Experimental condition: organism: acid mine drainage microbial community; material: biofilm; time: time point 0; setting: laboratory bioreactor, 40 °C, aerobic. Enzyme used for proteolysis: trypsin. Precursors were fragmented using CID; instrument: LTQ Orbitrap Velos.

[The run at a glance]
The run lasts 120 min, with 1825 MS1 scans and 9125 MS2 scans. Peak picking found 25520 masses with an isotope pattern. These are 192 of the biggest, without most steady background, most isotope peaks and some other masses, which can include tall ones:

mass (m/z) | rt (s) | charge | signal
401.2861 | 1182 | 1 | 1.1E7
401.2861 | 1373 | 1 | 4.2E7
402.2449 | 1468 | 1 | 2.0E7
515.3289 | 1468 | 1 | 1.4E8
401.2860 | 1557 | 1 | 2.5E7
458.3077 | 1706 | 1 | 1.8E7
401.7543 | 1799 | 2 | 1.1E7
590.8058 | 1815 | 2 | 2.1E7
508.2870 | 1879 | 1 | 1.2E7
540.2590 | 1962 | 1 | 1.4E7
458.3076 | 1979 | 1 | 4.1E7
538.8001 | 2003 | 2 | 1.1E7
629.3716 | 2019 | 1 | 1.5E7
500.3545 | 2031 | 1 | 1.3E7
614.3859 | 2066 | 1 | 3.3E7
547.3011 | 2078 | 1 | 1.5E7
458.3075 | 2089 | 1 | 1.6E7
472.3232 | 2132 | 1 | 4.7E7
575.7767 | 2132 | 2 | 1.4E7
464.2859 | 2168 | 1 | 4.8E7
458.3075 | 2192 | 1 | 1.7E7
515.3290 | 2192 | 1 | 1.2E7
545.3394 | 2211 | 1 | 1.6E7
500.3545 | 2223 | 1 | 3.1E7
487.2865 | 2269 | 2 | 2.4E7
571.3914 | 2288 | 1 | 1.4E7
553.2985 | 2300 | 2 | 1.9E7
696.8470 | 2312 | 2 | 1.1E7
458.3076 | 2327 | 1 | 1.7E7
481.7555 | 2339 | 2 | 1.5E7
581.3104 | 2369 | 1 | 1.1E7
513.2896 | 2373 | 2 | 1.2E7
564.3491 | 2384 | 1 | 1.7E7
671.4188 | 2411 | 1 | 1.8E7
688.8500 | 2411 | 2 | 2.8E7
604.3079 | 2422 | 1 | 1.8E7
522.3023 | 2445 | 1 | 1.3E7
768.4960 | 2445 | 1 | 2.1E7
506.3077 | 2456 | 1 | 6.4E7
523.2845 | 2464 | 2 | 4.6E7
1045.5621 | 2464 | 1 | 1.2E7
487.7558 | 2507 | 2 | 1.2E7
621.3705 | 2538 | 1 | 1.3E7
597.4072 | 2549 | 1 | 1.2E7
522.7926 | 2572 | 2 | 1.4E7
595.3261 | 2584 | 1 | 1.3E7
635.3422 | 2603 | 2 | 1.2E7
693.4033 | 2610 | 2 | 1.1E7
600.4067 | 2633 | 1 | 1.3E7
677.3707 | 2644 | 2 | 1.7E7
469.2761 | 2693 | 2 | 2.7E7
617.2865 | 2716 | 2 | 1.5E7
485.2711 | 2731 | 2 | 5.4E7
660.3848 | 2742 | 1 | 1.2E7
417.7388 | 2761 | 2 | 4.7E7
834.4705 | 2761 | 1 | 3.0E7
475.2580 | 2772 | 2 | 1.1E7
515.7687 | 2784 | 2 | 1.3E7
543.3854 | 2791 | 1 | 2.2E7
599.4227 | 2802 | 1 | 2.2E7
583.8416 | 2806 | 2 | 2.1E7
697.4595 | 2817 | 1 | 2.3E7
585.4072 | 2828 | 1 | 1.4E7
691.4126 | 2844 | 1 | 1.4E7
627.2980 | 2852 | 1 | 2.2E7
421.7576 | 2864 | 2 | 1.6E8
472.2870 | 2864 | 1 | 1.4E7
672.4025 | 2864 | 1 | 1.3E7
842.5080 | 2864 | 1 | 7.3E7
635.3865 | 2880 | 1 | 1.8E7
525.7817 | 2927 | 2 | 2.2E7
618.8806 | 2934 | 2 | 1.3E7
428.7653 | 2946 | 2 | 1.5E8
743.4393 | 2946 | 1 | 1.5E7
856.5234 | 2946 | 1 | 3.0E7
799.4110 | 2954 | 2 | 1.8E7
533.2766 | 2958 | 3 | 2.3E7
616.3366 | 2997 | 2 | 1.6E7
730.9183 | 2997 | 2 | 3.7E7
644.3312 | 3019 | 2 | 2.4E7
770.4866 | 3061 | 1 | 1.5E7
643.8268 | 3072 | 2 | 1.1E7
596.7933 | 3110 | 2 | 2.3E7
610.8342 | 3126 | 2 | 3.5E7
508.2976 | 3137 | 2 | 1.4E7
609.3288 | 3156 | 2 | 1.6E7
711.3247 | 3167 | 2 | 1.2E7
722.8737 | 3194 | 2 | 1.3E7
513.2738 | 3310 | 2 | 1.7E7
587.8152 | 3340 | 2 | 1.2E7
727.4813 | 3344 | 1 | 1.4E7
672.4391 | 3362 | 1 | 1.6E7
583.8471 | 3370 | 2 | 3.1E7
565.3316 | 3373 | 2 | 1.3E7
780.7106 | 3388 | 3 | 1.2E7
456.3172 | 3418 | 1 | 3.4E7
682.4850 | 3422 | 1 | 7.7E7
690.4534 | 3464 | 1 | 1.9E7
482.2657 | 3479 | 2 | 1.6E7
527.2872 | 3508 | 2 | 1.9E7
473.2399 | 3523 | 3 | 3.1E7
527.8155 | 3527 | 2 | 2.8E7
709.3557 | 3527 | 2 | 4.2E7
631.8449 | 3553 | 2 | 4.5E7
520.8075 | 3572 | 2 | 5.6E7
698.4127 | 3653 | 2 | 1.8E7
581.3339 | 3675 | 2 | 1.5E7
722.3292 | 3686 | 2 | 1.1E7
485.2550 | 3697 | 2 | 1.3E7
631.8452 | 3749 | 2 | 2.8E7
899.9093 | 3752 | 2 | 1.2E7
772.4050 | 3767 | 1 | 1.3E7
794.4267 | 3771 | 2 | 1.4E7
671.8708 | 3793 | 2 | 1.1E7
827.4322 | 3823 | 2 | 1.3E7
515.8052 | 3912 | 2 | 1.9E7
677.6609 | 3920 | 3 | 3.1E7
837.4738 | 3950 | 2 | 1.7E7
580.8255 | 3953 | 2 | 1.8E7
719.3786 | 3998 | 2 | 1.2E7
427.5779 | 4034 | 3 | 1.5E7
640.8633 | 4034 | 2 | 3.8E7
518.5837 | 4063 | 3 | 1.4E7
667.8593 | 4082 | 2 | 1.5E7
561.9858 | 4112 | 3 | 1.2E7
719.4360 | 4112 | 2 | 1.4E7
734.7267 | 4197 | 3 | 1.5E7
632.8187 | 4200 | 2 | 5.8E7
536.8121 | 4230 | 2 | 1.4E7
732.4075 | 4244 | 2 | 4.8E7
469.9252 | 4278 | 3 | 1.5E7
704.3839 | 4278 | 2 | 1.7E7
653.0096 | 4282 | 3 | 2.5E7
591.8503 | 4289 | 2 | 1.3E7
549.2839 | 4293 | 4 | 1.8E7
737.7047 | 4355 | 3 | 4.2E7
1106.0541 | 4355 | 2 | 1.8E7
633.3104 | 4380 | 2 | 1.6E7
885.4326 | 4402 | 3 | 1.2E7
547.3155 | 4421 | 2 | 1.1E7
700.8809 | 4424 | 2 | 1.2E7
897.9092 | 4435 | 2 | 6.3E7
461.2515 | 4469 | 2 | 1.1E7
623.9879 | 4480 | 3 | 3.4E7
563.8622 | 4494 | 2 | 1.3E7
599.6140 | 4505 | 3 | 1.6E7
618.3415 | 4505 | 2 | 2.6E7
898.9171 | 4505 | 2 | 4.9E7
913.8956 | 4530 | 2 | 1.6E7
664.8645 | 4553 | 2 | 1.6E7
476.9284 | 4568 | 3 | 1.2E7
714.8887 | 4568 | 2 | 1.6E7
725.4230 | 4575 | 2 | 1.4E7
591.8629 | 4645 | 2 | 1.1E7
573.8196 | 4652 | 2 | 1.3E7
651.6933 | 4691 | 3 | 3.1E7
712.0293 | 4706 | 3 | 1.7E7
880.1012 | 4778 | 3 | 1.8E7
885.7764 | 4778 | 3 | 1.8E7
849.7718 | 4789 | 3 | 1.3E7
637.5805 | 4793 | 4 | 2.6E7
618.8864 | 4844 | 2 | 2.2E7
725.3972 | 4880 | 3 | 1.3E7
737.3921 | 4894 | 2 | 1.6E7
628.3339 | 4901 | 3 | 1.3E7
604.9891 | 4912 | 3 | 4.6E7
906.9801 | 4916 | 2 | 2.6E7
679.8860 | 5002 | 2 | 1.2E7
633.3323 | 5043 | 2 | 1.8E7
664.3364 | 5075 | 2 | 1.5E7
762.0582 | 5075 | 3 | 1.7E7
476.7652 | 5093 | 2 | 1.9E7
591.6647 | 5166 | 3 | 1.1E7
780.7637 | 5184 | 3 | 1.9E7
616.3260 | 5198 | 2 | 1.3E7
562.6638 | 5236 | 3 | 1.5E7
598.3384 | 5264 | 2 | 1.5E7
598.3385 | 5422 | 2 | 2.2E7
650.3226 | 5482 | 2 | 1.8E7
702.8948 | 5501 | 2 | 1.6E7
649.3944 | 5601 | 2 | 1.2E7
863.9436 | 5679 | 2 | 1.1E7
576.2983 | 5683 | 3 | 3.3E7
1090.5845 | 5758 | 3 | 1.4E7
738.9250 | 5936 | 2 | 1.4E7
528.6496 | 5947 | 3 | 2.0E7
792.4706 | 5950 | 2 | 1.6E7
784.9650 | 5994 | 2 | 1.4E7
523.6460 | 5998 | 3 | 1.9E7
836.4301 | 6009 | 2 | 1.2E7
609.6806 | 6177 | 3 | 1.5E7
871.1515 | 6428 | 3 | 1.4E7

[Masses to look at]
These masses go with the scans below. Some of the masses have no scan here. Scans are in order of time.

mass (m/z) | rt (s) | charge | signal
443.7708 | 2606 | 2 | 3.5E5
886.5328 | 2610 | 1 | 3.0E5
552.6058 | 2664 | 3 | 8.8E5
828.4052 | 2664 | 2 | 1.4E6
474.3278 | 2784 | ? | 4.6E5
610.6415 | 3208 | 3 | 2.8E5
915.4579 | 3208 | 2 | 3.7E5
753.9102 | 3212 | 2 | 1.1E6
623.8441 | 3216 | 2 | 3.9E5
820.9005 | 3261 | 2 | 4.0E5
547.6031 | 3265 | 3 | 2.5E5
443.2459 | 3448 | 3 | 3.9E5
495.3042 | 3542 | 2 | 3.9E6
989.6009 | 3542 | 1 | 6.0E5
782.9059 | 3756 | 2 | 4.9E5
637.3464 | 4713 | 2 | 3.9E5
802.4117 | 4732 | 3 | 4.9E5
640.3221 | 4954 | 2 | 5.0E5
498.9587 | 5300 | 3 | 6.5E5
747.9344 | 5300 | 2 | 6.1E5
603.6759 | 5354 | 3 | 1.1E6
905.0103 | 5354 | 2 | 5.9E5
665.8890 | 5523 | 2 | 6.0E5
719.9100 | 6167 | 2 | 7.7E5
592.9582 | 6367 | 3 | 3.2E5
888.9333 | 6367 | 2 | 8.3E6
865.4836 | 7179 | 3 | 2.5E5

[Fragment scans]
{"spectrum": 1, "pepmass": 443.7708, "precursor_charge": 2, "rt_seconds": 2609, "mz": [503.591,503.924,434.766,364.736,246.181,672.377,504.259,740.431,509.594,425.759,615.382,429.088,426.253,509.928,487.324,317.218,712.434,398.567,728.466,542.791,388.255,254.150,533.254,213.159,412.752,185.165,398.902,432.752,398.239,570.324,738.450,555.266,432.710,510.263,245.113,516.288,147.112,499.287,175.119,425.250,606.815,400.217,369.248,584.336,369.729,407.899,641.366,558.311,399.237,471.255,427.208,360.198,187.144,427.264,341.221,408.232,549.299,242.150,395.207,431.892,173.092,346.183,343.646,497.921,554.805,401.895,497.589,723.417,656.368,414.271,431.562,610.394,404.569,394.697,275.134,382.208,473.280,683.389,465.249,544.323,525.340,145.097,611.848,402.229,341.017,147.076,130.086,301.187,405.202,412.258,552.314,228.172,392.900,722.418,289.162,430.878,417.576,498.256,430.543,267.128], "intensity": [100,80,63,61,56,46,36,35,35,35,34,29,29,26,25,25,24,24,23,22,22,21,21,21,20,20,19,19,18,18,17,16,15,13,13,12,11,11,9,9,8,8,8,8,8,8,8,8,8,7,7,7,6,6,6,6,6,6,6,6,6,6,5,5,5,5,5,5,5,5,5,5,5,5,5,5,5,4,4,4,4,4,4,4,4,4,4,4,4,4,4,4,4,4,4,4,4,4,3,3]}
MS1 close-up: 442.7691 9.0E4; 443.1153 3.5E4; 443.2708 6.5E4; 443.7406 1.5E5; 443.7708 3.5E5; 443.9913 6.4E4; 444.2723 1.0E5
Proposed sequence: GTLQVAAVK - 99%
Fragment matches:
- y1, 147.11
- y2, 246.18
- y3, 317.22
- y4, 388.26
- y5, 487.32
- y6, 615.38
- y7, 728.47
- y7^2, 364.74
- b4, 400.22
- b5, 499.29
- b6, 570.32
- b7, 641.37
- b8, 740.43
- y1-NH3, 130.09
- y2-H2O, 228.17
- b3-H2O, 254.15
- b4-H2O, 382.21
- b6-H2O, 552.31
- b8-H2O, 722.42
- a8, 712.43
- precursor-H2O^2, 434.77
- int VAA, 242.15
- int LQVA, 412.26

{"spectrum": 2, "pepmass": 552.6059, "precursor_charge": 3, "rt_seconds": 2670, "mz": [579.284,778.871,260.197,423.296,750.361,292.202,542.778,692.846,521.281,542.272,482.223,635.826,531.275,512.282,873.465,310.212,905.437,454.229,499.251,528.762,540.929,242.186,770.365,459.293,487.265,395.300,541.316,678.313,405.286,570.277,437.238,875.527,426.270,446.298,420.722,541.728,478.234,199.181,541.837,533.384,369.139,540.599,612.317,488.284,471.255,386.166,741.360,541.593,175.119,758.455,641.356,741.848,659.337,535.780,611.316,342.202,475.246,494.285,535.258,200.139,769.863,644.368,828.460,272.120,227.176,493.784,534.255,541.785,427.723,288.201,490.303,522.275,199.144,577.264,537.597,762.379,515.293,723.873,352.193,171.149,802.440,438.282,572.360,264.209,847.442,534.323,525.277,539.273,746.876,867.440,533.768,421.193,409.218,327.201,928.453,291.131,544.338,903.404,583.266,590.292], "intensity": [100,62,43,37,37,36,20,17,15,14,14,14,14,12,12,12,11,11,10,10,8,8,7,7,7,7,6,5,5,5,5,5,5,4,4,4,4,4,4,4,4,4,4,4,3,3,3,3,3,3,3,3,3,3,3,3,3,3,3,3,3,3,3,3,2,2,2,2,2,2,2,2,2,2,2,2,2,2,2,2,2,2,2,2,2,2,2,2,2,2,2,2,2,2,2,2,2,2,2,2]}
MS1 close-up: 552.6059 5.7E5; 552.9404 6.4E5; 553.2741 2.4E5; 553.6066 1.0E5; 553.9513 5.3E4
Proposed sequence: VGDNITTDHIM(+15.99)PAGAK - 99%
Fragment matches:
- y6, 590.29
- y7^2, 352.19
- y8^2, 420.72
- y9^2, 478.23
- y10^2, 528.76
- y11^2, 579.28
- y12^2, 635.83
- y13^2, 692.85
- y14^2, 750.36
- y15^2, 778.87
- b3, 272.12
- b4, 386.17
- b5, 499.25
- y2-H2O, 200.14
- y11-H2O^2, 570.28
- y14-H2O^2, 741.36
- y14-NH3^2, 741.85
- y15-CH4SO^2, 746.88
- y15-H2O^2, 769.86
- y15-NH3^2, 770.37
- b4-NH3, 369.14
- b5-NH3, 482.22
- b6-NH3, 583.27
- a5, 471.26
- precursor-CH4SO^3, 531.28

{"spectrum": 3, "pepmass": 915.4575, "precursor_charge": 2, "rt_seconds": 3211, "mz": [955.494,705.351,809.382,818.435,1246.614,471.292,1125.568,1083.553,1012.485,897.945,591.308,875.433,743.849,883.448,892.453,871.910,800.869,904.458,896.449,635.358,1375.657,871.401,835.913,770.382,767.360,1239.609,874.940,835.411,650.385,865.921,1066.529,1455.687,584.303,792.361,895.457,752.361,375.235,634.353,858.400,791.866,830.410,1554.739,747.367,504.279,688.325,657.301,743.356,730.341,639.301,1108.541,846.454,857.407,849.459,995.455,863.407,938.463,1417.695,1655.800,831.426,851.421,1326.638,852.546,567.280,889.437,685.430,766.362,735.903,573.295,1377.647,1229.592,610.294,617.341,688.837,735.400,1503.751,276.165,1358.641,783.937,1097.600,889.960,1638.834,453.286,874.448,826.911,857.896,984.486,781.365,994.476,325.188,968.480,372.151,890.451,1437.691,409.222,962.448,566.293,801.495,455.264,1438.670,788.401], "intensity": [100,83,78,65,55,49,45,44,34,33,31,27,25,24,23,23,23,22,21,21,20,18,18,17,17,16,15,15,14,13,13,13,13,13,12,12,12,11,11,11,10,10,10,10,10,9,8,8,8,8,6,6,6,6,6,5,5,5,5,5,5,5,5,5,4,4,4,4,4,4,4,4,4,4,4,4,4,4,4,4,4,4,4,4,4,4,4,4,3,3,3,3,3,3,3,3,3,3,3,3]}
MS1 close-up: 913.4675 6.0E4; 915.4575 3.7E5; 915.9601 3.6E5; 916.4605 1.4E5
Proposed sequence: VLNQEYQHLNSEVTR - 99%
Fragment matches:
- y2, 276.17
- y3, 375.24
- y4, 504.28
- y5, 591.31
- y6, 705.35
- y7, 818.44
- y8, 955.49
- y9, 1083.55
- y10, 1246.61
- y11, 1375.66
- y11^2, 688.33
- y12^2, 752.36
- y13^2, 809.38
- y14^2, 865.92
- b4, 455.26
- b5, 584.30
- b6, 747.37
- b7, 875.43
- b8, 1012.49
- b9, 1125.57
- b10, 1239.61
- b11, 1326.64
- b12, 1455.69
- b13, 1554.74
- b14, 1655.80
- y5-H2O, 573.30
- y8-NH3, 938.46
- y9-NH3, 1066.53
- y10-NH3, 1229.59
- y11-NH3, 1358.64
- y12-H2O^2, 743.36
- y12-NH3^2, 743.85
- y13-NH3^2, 800.87
- b5-H2O, 566.29
- b5-NH3, 567.28
- b6-NH3, 730.34
- b7-H2O, 857.41
- b7-NH3, 858.40
- b8-H2O, 994.48
- b8-NH3, 995.46
- b9-NH3, 1108.54
- b12-NH3, 1438.67
- a8, 984.49
- int NQE, 372.15

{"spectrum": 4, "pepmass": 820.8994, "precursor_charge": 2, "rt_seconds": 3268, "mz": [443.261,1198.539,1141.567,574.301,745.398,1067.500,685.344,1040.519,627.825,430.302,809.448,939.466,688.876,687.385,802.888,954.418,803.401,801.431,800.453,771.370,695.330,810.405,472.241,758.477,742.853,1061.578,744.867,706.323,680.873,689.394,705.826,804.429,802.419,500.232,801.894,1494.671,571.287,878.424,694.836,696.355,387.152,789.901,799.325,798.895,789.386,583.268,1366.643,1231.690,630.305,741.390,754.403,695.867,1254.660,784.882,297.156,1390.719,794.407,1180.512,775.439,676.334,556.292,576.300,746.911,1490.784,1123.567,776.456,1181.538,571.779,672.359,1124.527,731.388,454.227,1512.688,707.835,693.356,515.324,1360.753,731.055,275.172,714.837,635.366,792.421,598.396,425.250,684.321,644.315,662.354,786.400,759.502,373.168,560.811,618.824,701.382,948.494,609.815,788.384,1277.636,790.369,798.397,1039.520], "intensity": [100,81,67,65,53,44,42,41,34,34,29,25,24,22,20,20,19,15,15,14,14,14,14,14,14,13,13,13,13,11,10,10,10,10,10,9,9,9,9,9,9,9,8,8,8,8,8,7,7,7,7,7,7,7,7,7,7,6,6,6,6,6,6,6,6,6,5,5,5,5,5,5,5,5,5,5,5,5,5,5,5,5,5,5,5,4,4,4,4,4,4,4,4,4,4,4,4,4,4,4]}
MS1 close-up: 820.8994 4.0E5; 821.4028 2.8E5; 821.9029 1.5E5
Compared with scan 2, the neutral mass is about 15.01 Da lighter. Shifted by that mass, divided by the ion's charge: that scan's y13^2 to 685.34, y14^2 to 742.85, y15^2 to 771.37.
Proposed sequence: VGDN(+0.98)ITTDHIMPAGAK - 99%
Fragment matches:
- y3, 275.17
- y5, 443.26
- y6, 574.30
- y7, 687.39
- y9, 939.47
- y10, 1040.52
- y11, 1141.57
- y11^2, 571.29
- y12, 1254.66
- y12^2, 627.83
- y13^2, 685.34
- y14^2, 742.85
- y15^2, 771.37
- b4, 387.15
- b5, 500.23
- b9, 954.42
- b10, 1067.50
- b11, 1198.54
- b13, 1366.64
- b15, 1494.67
- y11-H2O, 1123.57
- y11-NH3, 1124.53
- y12-H2O^2, 618.82
- y13-H2O^2, 676.33
- b6-H2O, 583.27
- b7-H2O, 684.32
- b11-H2O, 1180.51
- a5, 472.24
- int PAGA, 297.16

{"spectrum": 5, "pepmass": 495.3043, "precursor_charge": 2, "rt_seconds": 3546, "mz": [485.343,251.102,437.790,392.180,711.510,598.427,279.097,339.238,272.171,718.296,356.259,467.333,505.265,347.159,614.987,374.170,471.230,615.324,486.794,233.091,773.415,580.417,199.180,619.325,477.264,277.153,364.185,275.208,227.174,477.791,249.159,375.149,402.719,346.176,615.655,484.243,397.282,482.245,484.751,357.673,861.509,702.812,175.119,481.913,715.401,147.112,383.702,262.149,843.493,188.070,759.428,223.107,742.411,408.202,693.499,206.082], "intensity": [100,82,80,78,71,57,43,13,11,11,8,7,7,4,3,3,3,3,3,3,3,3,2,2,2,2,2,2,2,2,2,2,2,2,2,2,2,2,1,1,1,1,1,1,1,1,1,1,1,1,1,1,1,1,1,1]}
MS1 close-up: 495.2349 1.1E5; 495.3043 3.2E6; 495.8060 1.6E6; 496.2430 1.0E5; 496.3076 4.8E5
Proposed sequence: N(+0.98)YLIPLKK - 99%
Fragment matches:
- y1, 147.11
- y2, 275.21
- y4, 485.34
- y5, 598.43
- y6, 711.51
- y6^2, 356.26
- y7^2, 437.79
- b2, 279.10
- b3, 392.18
- b4, 505.27
- b6, 715.40
- b7, 843.49
- y4-H2O, 467.33
- b3-H2O, 374.17
- a2, 251.10
- a3, 364.19
- precursor-NH3^2, 486.79
- int LI-CO, 199.18
- int LI, 227.17
- int YL-CO, 249.16
- int YL, 277.15
- int PLK, 339.24

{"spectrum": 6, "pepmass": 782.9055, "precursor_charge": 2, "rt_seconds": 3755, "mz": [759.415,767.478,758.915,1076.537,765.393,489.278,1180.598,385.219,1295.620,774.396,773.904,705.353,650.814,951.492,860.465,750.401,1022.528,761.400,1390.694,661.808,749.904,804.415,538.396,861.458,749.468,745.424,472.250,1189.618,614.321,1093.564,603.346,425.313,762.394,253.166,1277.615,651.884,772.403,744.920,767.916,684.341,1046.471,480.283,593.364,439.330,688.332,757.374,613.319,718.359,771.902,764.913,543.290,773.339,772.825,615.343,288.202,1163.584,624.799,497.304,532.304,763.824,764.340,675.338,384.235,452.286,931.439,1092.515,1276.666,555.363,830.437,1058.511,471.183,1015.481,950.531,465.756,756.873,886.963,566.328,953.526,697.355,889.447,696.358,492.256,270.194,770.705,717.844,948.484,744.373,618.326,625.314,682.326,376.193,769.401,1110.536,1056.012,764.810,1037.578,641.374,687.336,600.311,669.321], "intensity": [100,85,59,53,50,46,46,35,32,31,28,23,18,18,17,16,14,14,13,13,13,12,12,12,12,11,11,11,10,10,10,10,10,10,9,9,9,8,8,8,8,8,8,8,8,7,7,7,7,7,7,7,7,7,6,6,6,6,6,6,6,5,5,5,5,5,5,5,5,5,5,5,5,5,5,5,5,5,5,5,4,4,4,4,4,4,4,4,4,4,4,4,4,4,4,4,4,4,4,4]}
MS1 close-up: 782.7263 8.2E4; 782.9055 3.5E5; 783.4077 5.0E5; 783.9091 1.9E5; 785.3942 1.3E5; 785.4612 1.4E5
Proposed sequence: LRDSAAFVSELSNR - 99%
Fragment matches:
- y3, 376.19
- y4, 489.28
- y5, 618.33
- y6, 705.35
- y7, 804.42
- y8, 951.49
- y9, 1022.53
- y10, 1093.56
- y11, 1180.60
- y12, 1295.62
- b2, 270.19
- b3, 385.22
- b4, 472.25
- b5, 543.29
- b6, 614.32
- b7, 761.40
- b8, 860.47
- b10, 1076.54
- b11, 1189.62
- b12, 1276.67
- b13, 1390.69
- y5-H2O, 600.31
- y6-H2O, 687.34
- y6-NH3, 688.33
- y11-NH3, 1163.58
- y12-H2O, 1277.62
- y13-NH3^2, 717.84
- b2-NH3, 253.17
- b7-NH3, 744.37
- b10-H2O, 1058.51
- precursor-H2O^2, 773.90
- precursor-NH3^2, 774.40

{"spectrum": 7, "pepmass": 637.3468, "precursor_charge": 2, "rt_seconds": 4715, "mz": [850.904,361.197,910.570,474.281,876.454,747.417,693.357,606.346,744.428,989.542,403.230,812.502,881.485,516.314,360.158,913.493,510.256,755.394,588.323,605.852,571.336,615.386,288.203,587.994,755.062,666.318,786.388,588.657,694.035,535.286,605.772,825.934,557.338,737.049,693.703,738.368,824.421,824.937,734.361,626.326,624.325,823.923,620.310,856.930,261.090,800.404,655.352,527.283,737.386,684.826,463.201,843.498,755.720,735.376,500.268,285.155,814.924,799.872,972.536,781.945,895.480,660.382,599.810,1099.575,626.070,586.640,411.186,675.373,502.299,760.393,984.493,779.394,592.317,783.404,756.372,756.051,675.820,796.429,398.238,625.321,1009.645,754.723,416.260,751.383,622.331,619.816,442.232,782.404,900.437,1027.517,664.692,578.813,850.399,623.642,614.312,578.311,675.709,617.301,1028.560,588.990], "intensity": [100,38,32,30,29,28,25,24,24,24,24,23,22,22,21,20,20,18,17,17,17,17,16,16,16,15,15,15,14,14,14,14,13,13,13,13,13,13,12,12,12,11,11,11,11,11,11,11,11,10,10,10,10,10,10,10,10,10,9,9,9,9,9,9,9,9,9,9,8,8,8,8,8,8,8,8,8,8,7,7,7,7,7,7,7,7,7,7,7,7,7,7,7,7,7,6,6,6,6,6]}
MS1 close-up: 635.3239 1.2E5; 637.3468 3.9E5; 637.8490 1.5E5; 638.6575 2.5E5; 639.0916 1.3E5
Proposed sequence: ANVLESSVLWR - 99%
Fragment matches:
- y2, 361.20
- y3, 474.28
- y5, 660.38
- y6, 747.42
- y7, 876.45
- y8, 989.54
- b3, 285.16
- b4, 398.24
- b5, 527.28
- b6, 614.31
- b8, 800.40
- b9, 913.49
- b10, 1099.58
- b5-NH3, 510.26
- b8-H2O, 782.40
- b9-H2O, 895.48

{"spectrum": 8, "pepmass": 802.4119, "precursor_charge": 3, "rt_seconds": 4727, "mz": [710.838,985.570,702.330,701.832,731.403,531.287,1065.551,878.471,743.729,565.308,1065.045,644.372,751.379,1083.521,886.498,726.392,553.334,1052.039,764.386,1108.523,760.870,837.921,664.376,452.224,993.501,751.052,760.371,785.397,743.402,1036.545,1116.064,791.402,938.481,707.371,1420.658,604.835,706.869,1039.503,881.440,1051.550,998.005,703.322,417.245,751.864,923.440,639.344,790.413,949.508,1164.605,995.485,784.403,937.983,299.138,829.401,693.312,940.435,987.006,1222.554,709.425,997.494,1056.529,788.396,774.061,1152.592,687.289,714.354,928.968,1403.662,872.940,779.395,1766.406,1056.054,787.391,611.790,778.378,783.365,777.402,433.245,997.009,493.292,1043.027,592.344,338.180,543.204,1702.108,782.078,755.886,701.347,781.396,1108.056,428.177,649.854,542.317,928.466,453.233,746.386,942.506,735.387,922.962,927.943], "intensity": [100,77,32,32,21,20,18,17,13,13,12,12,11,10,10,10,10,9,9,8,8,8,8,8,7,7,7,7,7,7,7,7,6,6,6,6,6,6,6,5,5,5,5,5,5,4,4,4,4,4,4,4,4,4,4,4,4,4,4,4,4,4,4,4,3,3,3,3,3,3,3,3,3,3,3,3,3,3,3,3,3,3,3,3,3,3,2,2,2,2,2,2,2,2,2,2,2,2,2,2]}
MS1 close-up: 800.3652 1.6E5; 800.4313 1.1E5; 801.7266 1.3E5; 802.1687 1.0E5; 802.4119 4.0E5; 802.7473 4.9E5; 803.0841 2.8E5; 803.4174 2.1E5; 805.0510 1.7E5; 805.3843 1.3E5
Proposed sequence: IYGVKPVEVPTNDDFSLNLER - 99%
Fragment matches:
- y3, 417.25
- y4, 531.29
- y5, 644.37
- y6, 731.40
- y7, 878.47
- y8, 993.50
- y9, 1108.52
- y10, 1222.55
- y10^2, 611.79
- y12, 1420.66
- y12^2, 710.84
- y13^2, 760.37
- y16^2, 922.96
- y17^2, 987.01
- y18^2, 1036.55
- y19^2, 1065.05
- b4, 433.25
- b8, 886.50
- b9, 985.57
- b9^2, 493.29
- b11^2, 592.34
- b13^2, 706.87
- b14^2, 764.39
- b15^2, 837.92
- b16^2, 881.44
- b17^2, 937.98
- b19^2, 1051.55
- b20^2, 1116.06
- y12-NH3, 1403.66
- y12-H2O^2, 701.83
- y12-NH3^2, 702.33
- y13-NH3^2, 751.86
- y19-H2O^2, 1056.05
- y19-NH3^2, 1056.53
- b14-NH3^2, 755.89
- b15-NH3^2, 829.40
- b17-H2O^2, 928.97
- b19-NH3^2, 1043.03
- int PTND, 428.18
- int PTNDD, 543.20
- b13^2+i, 707.37
- y13^2+i, 760.87
- b17^2+i, 938.48
- y19^2+i, 1065.55

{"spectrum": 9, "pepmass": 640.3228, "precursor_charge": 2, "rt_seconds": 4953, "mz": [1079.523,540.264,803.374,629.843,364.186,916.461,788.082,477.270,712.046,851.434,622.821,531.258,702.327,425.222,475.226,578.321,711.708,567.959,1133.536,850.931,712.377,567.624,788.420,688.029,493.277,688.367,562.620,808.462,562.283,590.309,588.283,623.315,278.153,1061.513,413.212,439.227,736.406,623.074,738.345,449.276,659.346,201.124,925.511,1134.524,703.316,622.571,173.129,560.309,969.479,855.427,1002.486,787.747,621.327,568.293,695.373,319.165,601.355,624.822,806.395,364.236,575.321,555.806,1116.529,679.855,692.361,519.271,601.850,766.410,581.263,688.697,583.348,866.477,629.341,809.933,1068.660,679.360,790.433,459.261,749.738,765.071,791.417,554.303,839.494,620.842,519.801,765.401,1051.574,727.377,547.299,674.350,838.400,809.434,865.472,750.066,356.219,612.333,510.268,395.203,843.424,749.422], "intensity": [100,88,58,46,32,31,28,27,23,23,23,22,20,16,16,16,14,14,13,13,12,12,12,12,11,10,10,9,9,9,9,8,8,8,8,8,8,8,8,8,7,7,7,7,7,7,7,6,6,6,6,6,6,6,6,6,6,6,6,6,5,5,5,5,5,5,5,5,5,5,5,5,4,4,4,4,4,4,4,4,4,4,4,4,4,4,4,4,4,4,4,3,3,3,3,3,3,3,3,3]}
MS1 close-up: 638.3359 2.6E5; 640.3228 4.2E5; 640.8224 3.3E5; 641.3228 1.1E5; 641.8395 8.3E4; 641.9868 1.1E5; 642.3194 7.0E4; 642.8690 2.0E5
Proposed sequence: SIYLTNYFMK - 99%
Fragment matches:
- y2, 278.15
- y3, 425.22
- y4, 588.28
- y5, 702.33
- y6, 803.37
- y7, 916.46
- y8, 1079.52
- y8^2, 540.26
- b2, 201.12
- b3, 364.19
- b4, 477.27
- b5, 578.32
- b6, 692.36
- b7, 855.43
- b8, 1002.49
- b9, 1133.54
- y8-H2O, 1061.51
- y8-H2O^2, 531.26
- b4-H2O, 459.26
- b5-H2O, 560.31
- b6-H2O, 674.35
- b7-NH3, 838.40
- a2, 173.13
- a4, 449.28

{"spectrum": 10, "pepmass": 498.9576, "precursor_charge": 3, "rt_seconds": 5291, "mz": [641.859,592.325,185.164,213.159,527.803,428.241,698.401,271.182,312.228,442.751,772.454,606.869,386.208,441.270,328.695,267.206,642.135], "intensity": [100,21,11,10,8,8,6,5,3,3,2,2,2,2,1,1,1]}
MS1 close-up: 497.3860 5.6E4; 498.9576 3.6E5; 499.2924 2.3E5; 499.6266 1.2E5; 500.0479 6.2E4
Proposed sequence: VLVQ(+0.98)AVLN(+0.98)DLRPR - 99%
Fragment matches:
- y4^2, 271.18
- y5^2, 328.70
- y6^2, 386.21
- y7^2, 442.75
- y9^2, 527.80
- y10^2, 592.33
- y11^2, 641.86
- y11^3, 428.24
- y12^2, 698.40
- b2, 213.16
- b3, 312.23
- b4, 441.27
- a2, 185.16

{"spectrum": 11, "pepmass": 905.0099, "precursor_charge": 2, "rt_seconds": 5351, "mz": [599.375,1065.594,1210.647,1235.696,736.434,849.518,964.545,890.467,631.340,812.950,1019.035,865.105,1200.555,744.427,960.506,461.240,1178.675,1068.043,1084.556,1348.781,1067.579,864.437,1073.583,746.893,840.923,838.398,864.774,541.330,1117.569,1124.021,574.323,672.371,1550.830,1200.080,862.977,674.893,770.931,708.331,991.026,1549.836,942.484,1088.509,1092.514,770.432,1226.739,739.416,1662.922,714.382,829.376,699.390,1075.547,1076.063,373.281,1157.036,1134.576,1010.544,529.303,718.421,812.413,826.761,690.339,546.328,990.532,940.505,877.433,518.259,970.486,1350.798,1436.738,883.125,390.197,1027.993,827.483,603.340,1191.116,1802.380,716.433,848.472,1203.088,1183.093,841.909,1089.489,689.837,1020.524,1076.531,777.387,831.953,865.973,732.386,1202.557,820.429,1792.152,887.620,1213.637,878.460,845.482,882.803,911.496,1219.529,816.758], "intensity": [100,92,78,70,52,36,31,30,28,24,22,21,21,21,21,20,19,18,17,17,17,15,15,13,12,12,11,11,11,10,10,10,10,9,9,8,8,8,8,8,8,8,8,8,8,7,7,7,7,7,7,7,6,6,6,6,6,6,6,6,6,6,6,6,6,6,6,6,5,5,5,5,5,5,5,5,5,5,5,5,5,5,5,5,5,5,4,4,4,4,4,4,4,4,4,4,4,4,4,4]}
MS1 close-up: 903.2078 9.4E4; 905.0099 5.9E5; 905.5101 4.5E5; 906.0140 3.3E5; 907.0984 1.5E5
Proposed sequence: IAFELGITDIHPEILK - 99%
Fragment matches:
- y3, 373.28
- y5, 599.38
- y6, 736.43
- y7, 849.52
- y8, 964.55
- y9, 1065.59
- y10, 1178.68
- y11, 1235.70
- y12, 1348.78
- y12^2, 674.89
- y13^2, 739.42
- y14^2, 812.95
- y15^2, 848.47
- b4, 461.24
- b5, 574.32
- b6, 631.34
- b7, 744.43
- b8, 845.48
- b9, 960.51
- b10, 1073.58
- b11, 1210.65
- b13, 1436.74
- b14, 1549.84
- b15, 1662.92
- b15^2, 831.95
- y6-H2O, 718.42
- b9-H2O, 942.48
- a5, 546.33
- a7, 716.43
- b14+i, 1550.83

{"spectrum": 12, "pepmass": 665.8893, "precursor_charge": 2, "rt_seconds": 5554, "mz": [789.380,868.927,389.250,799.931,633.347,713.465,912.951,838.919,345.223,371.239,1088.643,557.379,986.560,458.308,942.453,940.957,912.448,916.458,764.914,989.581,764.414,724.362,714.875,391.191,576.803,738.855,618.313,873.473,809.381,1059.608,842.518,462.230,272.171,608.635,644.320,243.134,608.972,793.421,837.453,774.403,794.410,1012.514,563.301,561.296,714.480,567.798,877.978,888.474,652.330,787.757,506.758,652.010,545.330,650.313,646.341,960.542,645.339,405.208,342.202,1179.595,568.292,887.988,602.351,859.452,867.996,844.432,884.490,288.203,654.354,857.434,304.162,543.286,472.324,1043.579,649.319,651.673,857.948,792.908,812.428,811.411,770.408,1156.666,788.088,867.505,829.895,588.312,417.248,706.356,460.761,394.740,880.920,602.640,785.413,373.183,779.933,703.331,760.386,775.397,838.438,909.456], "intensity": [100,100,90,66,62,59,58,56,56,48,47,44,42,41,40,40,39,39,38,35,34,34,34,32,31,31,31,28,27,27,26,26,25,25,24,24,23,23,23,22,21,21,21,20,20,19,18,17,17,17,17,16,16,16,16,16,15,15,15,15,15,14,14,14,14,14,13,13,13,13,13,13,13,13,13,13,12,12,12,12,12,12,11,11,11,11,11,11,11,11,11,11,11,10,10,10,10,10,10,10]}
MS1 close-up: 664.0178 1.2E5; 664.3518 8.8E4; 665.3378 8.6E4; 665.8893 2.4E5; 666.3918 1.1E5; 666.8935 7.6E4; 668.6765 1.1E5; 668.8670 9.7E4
Proposed sequence: IQ(+0.98)VFEGVVIGLR - 98%
Fragment matches:
- y2, 288.20
- y3, 345.22
- y4, 458.31
- y5, 557.38
- y7, 713.47
- y8, 842.52
- y9, 989.58
- y10, 1088.64
- b2, 243.13
- b3, 342.20
- b5, 618.31
- b7, 774.40
- b8, 873.47
- b9, 986.56
- b10, 1043.58
- b11, 1156.67

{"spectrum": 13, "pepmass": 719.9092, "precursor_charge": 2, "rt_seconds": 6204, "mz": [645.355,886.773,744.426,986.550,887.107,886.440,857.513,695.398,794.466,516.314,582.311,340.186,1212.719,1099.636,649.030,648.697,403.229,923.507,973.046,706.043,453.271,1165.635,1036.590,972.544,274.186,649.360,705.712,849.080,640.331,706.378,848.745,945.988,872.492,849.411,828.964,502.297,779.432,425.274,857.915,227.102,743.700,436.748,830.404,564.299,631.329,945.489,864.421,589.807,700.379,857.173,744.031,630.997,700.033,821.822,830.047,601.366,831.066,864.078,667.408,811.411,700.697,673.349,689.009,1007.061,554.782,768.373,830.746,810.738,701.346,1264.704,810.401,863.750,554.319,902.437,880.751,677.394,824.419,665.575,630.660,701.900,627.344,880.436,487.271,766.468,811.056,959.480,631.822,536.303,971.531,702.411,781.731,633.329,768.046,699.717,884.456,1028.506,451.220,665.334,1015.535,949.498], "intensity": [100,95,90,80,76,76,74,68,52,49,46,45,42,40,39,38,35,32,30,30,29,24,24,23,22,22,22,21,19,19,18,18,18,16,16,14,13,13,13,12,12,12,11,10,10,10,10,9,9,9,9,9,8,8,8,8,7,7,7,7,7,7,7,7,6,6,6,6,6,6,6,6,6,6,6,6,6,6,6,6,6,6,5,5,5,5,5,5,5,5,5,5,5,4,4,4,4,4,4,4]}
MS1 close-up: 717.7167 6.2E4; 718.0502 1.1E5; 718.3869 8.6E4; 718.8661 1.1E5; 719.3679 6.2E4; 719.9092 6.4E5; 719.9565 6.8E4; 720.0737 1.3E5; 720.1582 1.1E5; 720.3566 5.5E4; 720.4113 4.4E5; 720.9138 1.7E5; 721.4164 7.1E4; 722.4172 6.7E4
Proposed sequence: PELLELVELEVR - 99%
Fragment matches:
- y2, 274.19
- y3, 403.23
- y4, 516.31
- y5, 645.36
- y6, 744.43
- y7, 857.51
- y8, 986.55
- y9, 1099.64
- y10, 1212.72
- b2, 227.10
- b3, 340.19
- b4, 453.27
- b5, 582.31
- b6, 695.40
- b7, 794.47
- b8, 923.51
- b9, 1036.59
- b10, 1165.64
- b11, 1264.70
- y5-H2O, 627.34
- b5-H2O, 564.30
- b6-H2O, 677.39
- a4, 425.27
- a5, 554.32
- a7, 766.47

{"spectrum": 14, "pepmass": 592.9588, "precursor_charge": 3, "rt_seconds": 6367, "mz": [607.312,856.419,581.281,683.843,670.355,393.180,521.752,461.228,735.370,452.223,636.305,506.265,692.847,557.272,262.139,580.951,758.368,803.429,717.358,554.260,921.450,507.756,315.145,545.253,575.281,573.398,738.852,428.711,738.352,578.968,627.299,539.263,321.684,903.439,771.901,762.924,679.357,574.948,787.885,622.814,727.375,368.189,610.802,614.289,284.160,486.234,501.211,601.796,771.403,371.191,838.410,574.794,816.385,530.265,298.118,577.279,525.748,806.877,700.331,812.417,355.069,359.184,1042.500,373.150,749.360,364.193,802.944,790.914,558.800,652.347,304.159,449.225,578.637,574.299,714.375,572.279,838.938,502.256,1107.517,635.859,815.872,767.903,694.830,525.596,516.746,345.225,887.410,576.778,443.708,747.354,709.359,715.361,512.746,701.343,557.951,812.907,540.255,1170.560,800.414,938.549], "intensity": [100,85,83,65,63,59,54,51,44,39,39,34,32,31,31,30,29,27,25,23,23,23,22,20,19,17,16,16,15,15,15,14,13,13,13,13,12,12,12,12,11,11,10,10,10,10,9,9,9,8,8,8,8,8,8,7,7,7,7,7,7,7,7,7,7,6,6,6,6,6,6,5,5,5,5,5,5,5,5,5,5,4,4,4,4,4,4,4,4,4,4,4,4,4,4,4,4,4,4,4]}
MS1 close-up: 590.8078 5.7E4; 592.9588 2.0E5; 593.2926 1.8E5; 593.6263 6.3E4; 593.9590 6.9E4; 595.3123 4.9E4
Proposed sequence: SPVSWIGEWQTLMDK - 99%
Fragment matches:
- y2, 262.14
- y3, 393.18
- y4, 506.27
- y5, 607.31
- y5^2, 304.16
- y6, 735.37
- y6^2, 368.19
- y7, 921.45
- y7^2, 461.23
- y8^2, 525.75
- y9, 1107.52
- y9^2, 554.26
- y10^2, 610.80
- y12^2, 747.35
- b3, 284.16
- b4, 371.19
- b5, 557.27
- b6, 670.36
- b7, 727.38
- b8, 856.42
- b9, 1042.50
- b10, 1170.56
- y6-H2O, 717.36
- y6-H2O^2, 359.18
- y7-H2O, 903.44
- y7-H2O^2, 452.22
- y8-H2O^2, 516.75
- y9-H2O^2, 545.25
- y10-H2O^2, 601.80
- y11-H2O^2, 694.83
- y12-H2O^2, 738.35
- y13-H2O^2, 787.89
- b5-H2O, 539.26
- b6-H2O, 652.35
- b8-H2O, 838.41
- int WQ, 315.15
- int GEW, 373.15
- int WIGE, 486.23
- int GEWQ, 501.21
- y12-H2O^2+i, 738.85

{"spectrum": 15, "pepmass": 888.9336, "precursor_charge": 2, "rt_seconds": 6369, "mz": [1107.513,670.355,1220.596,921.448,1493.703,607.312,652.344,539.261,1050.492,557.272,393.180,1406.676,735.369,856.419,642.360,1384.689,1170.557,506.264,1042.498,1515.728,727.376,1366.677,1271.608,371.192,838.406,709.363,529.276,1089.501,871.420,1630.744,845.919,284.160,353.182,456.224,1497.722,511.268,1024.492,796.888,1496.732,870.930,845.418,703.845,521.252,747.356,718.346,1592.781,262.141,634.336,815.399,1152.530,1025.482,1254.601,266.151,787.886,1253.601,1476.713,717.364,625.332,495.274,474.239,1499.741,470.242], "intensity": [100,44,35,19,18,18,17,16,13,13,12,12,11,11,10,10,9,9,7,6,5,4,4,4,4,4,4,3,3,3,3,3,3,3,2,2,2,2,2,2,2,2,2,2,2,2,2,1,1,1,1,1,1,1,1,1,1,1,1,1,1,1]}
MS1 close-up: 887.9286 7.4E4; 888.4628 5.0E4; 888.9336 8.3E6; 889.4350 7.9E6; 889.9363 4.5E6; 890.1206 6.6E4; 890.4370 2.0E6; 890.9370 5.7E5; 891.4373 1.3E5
Same neutral mass as scan 14, in a different charge state and at about the same time. Recurring here: that scan's y2, y3, y4, y5, y6, y7, y9 and y12^2.
Proposed sequence: SPVSWIGEWQTLMDK - 99%
Fragment matches:
- y2, 262.14
- y3, 393.18
- y4, 506.26
- y5, 607.31
- y6, 735.37
- y7, 921.45
- y8, 1050.49
- y9, 1107.51
- y10, 1220.60
- y11, 1406.68
- y11^2, 703.85
- y12, 1493.70
- y12^2, 747.36
- y13, 1592.78
- y13^2, 796.89
- y14^2, 845.42
- b3, 284.16
- b4, 371.19
- b5, 557.27
- b6, 670.36
- b7, 727.38
- b8, 856.42
- b9, 1042.50
- b10, 1170.56
- b11, 1271.61
- b12, 1384.69
- b13, 1515.73
- b14, 1630.74
- y6-H2O, 717.36
- y6-NH3, 718.35
- y9-H2O, 1089.50
- y13-H2O^2, 787.89
- b3-H2O, 266.15
- b4-H2O, 353.18
- b5-H2O, 539.26
- b6-H2O, 652.34
- b7-H2O, 709.36
- b8-H2O, 838.41
- b9-H2O, 1024.49
- b11-H2O, 1253.60
- b12-H2O, 1366.68
- b13-H2O, 1497.72
- a5, 529.28
- a6, 642.36
- int PVSW, 470.24
- int QTLM, 474.24
- y14^2+i, 845.92
- b11-H2O+i, 1254.60

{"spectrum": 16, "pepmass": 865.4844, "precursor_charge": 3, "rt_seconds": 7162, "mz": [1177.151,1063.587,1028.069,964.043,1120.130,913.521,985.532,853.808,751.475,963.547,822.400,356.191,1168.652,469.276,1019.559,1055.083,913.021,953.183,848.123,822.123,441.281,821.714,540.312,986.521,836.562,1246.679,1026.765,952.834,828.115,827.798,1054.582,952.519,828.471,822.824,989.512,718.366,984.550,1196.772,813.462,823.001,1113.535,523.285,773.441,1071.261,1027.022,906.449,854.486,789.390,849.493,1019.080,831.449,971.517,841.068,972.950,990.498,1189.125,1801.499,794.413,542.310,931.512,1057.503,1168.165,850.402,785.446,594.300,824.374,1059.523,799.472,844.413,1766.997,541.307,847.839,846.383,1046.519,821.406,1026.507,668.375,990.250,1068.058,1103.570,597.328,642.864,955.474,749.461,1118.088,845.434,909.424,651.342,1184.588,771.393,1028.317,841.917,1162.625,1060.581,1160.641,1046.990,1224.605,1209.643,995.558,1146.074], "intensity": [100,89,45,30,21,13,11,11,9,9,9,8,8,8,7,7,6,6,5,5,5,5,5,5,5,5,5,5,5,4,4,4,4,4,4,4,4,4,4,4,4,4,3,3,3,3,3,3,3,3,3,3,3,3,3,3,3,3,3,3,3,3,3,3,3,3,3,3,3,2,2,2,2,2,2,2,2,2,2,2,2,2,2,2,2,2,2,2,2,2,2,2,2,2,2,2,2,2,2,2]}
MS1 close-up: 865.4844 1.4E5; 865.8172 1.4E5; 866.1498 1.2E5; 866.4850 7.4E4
Proposed sequence: LQNLAQTLSELVLSVPVKVGQ(+0.98)NDK - 50%; LQNLAQTLSELVLSVPVKVGQN(+0.98)DK - 30%
Fragment matches for the leading candidate:
- y9, 985.53
- y12^2, 642.86
- y15^2, 813.46
- y17^2, 913.52
- y18^2, 964.04
- y19^2, 1028.07
- y20^2, 1063.59
- y21^2, 1120.13
- y22^2, 1177.15
- b3, 356.19
- b4, 469.28
- b5, 540.31
- b6, 668.38
- y7-H2O, 771.39
- y19-H2O^2, 1019.08
- y19-NH3^2, 1019.56
- y20-H2O^2, 1054.58
- y20-NH3^2, 1055.08
- y22-H2O^2, 1168.17
- y22-NH3^2, 1168.65
- b5-NH3, 523.29
- b6-NH3, 651.34
- b9-NH3, 952.52
- a4, 441.28

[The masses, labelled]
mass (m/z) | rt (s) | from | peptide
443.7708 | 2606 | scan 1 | GTLQVAAVK
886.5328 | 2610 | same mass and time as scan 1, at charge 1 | GTLQVAAVK
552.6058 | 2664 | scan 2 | VGDNITTDHIM(+15.99)PAGAK
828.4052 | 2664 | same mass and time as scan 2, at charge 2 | VGDNITTDHIM(+15.99)PAGAK
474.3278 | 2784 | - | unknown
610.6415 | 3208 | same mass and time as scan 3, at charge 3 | VLNQEYQHLNSEVTR
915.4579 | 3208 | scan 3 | VLNQEYQHLNSEVTR
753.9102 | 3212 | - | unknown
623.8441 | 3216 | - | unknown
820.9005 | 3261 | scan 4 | VGDN(+0.98)ITTDHIMPAGAK
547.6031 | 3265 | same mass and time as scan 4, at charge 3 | VGDN(+0.98)ITTDHIMPAGAK
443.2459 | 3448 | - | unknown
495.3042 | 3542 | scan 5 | N(+0.98)YLIPLKK
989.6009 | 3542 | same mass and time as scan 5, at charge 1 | N(+0.98)YLIPLKK
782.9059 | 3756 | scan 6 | LRDSAAFVSELSNR
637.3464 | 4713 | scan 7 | ANVLESSVLWR
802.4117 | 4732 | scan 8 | IYGVKPVEVPTNDDFSLNLER
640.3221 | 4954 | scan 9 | SIYLTNYFMK
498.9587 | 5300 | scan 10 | VLVQ(+0.98)AVLN(+0.98)DLRPR
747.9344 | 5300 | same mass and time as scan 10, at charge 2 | VLVQ(+0.98)AVLN(+0.98)DLRPR
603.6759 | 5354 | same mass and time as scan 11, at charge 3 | IAFELGITDIHPEILK
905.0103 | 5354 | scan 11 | IAFELGITDIHPEILK
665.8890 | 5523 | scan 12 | IQ(+0.98)VFEGVVIGLR
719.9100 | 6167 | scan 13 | PELLELVELEVR
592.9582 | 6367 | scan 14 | SPVSWIGEWQTLMDK
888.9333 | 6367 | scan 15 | SPVSWIGEWQTLMDK
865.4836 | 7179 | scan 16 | LQNLAQTLSELVLSVPVKVGQ(+0.98)NDK (uncertain)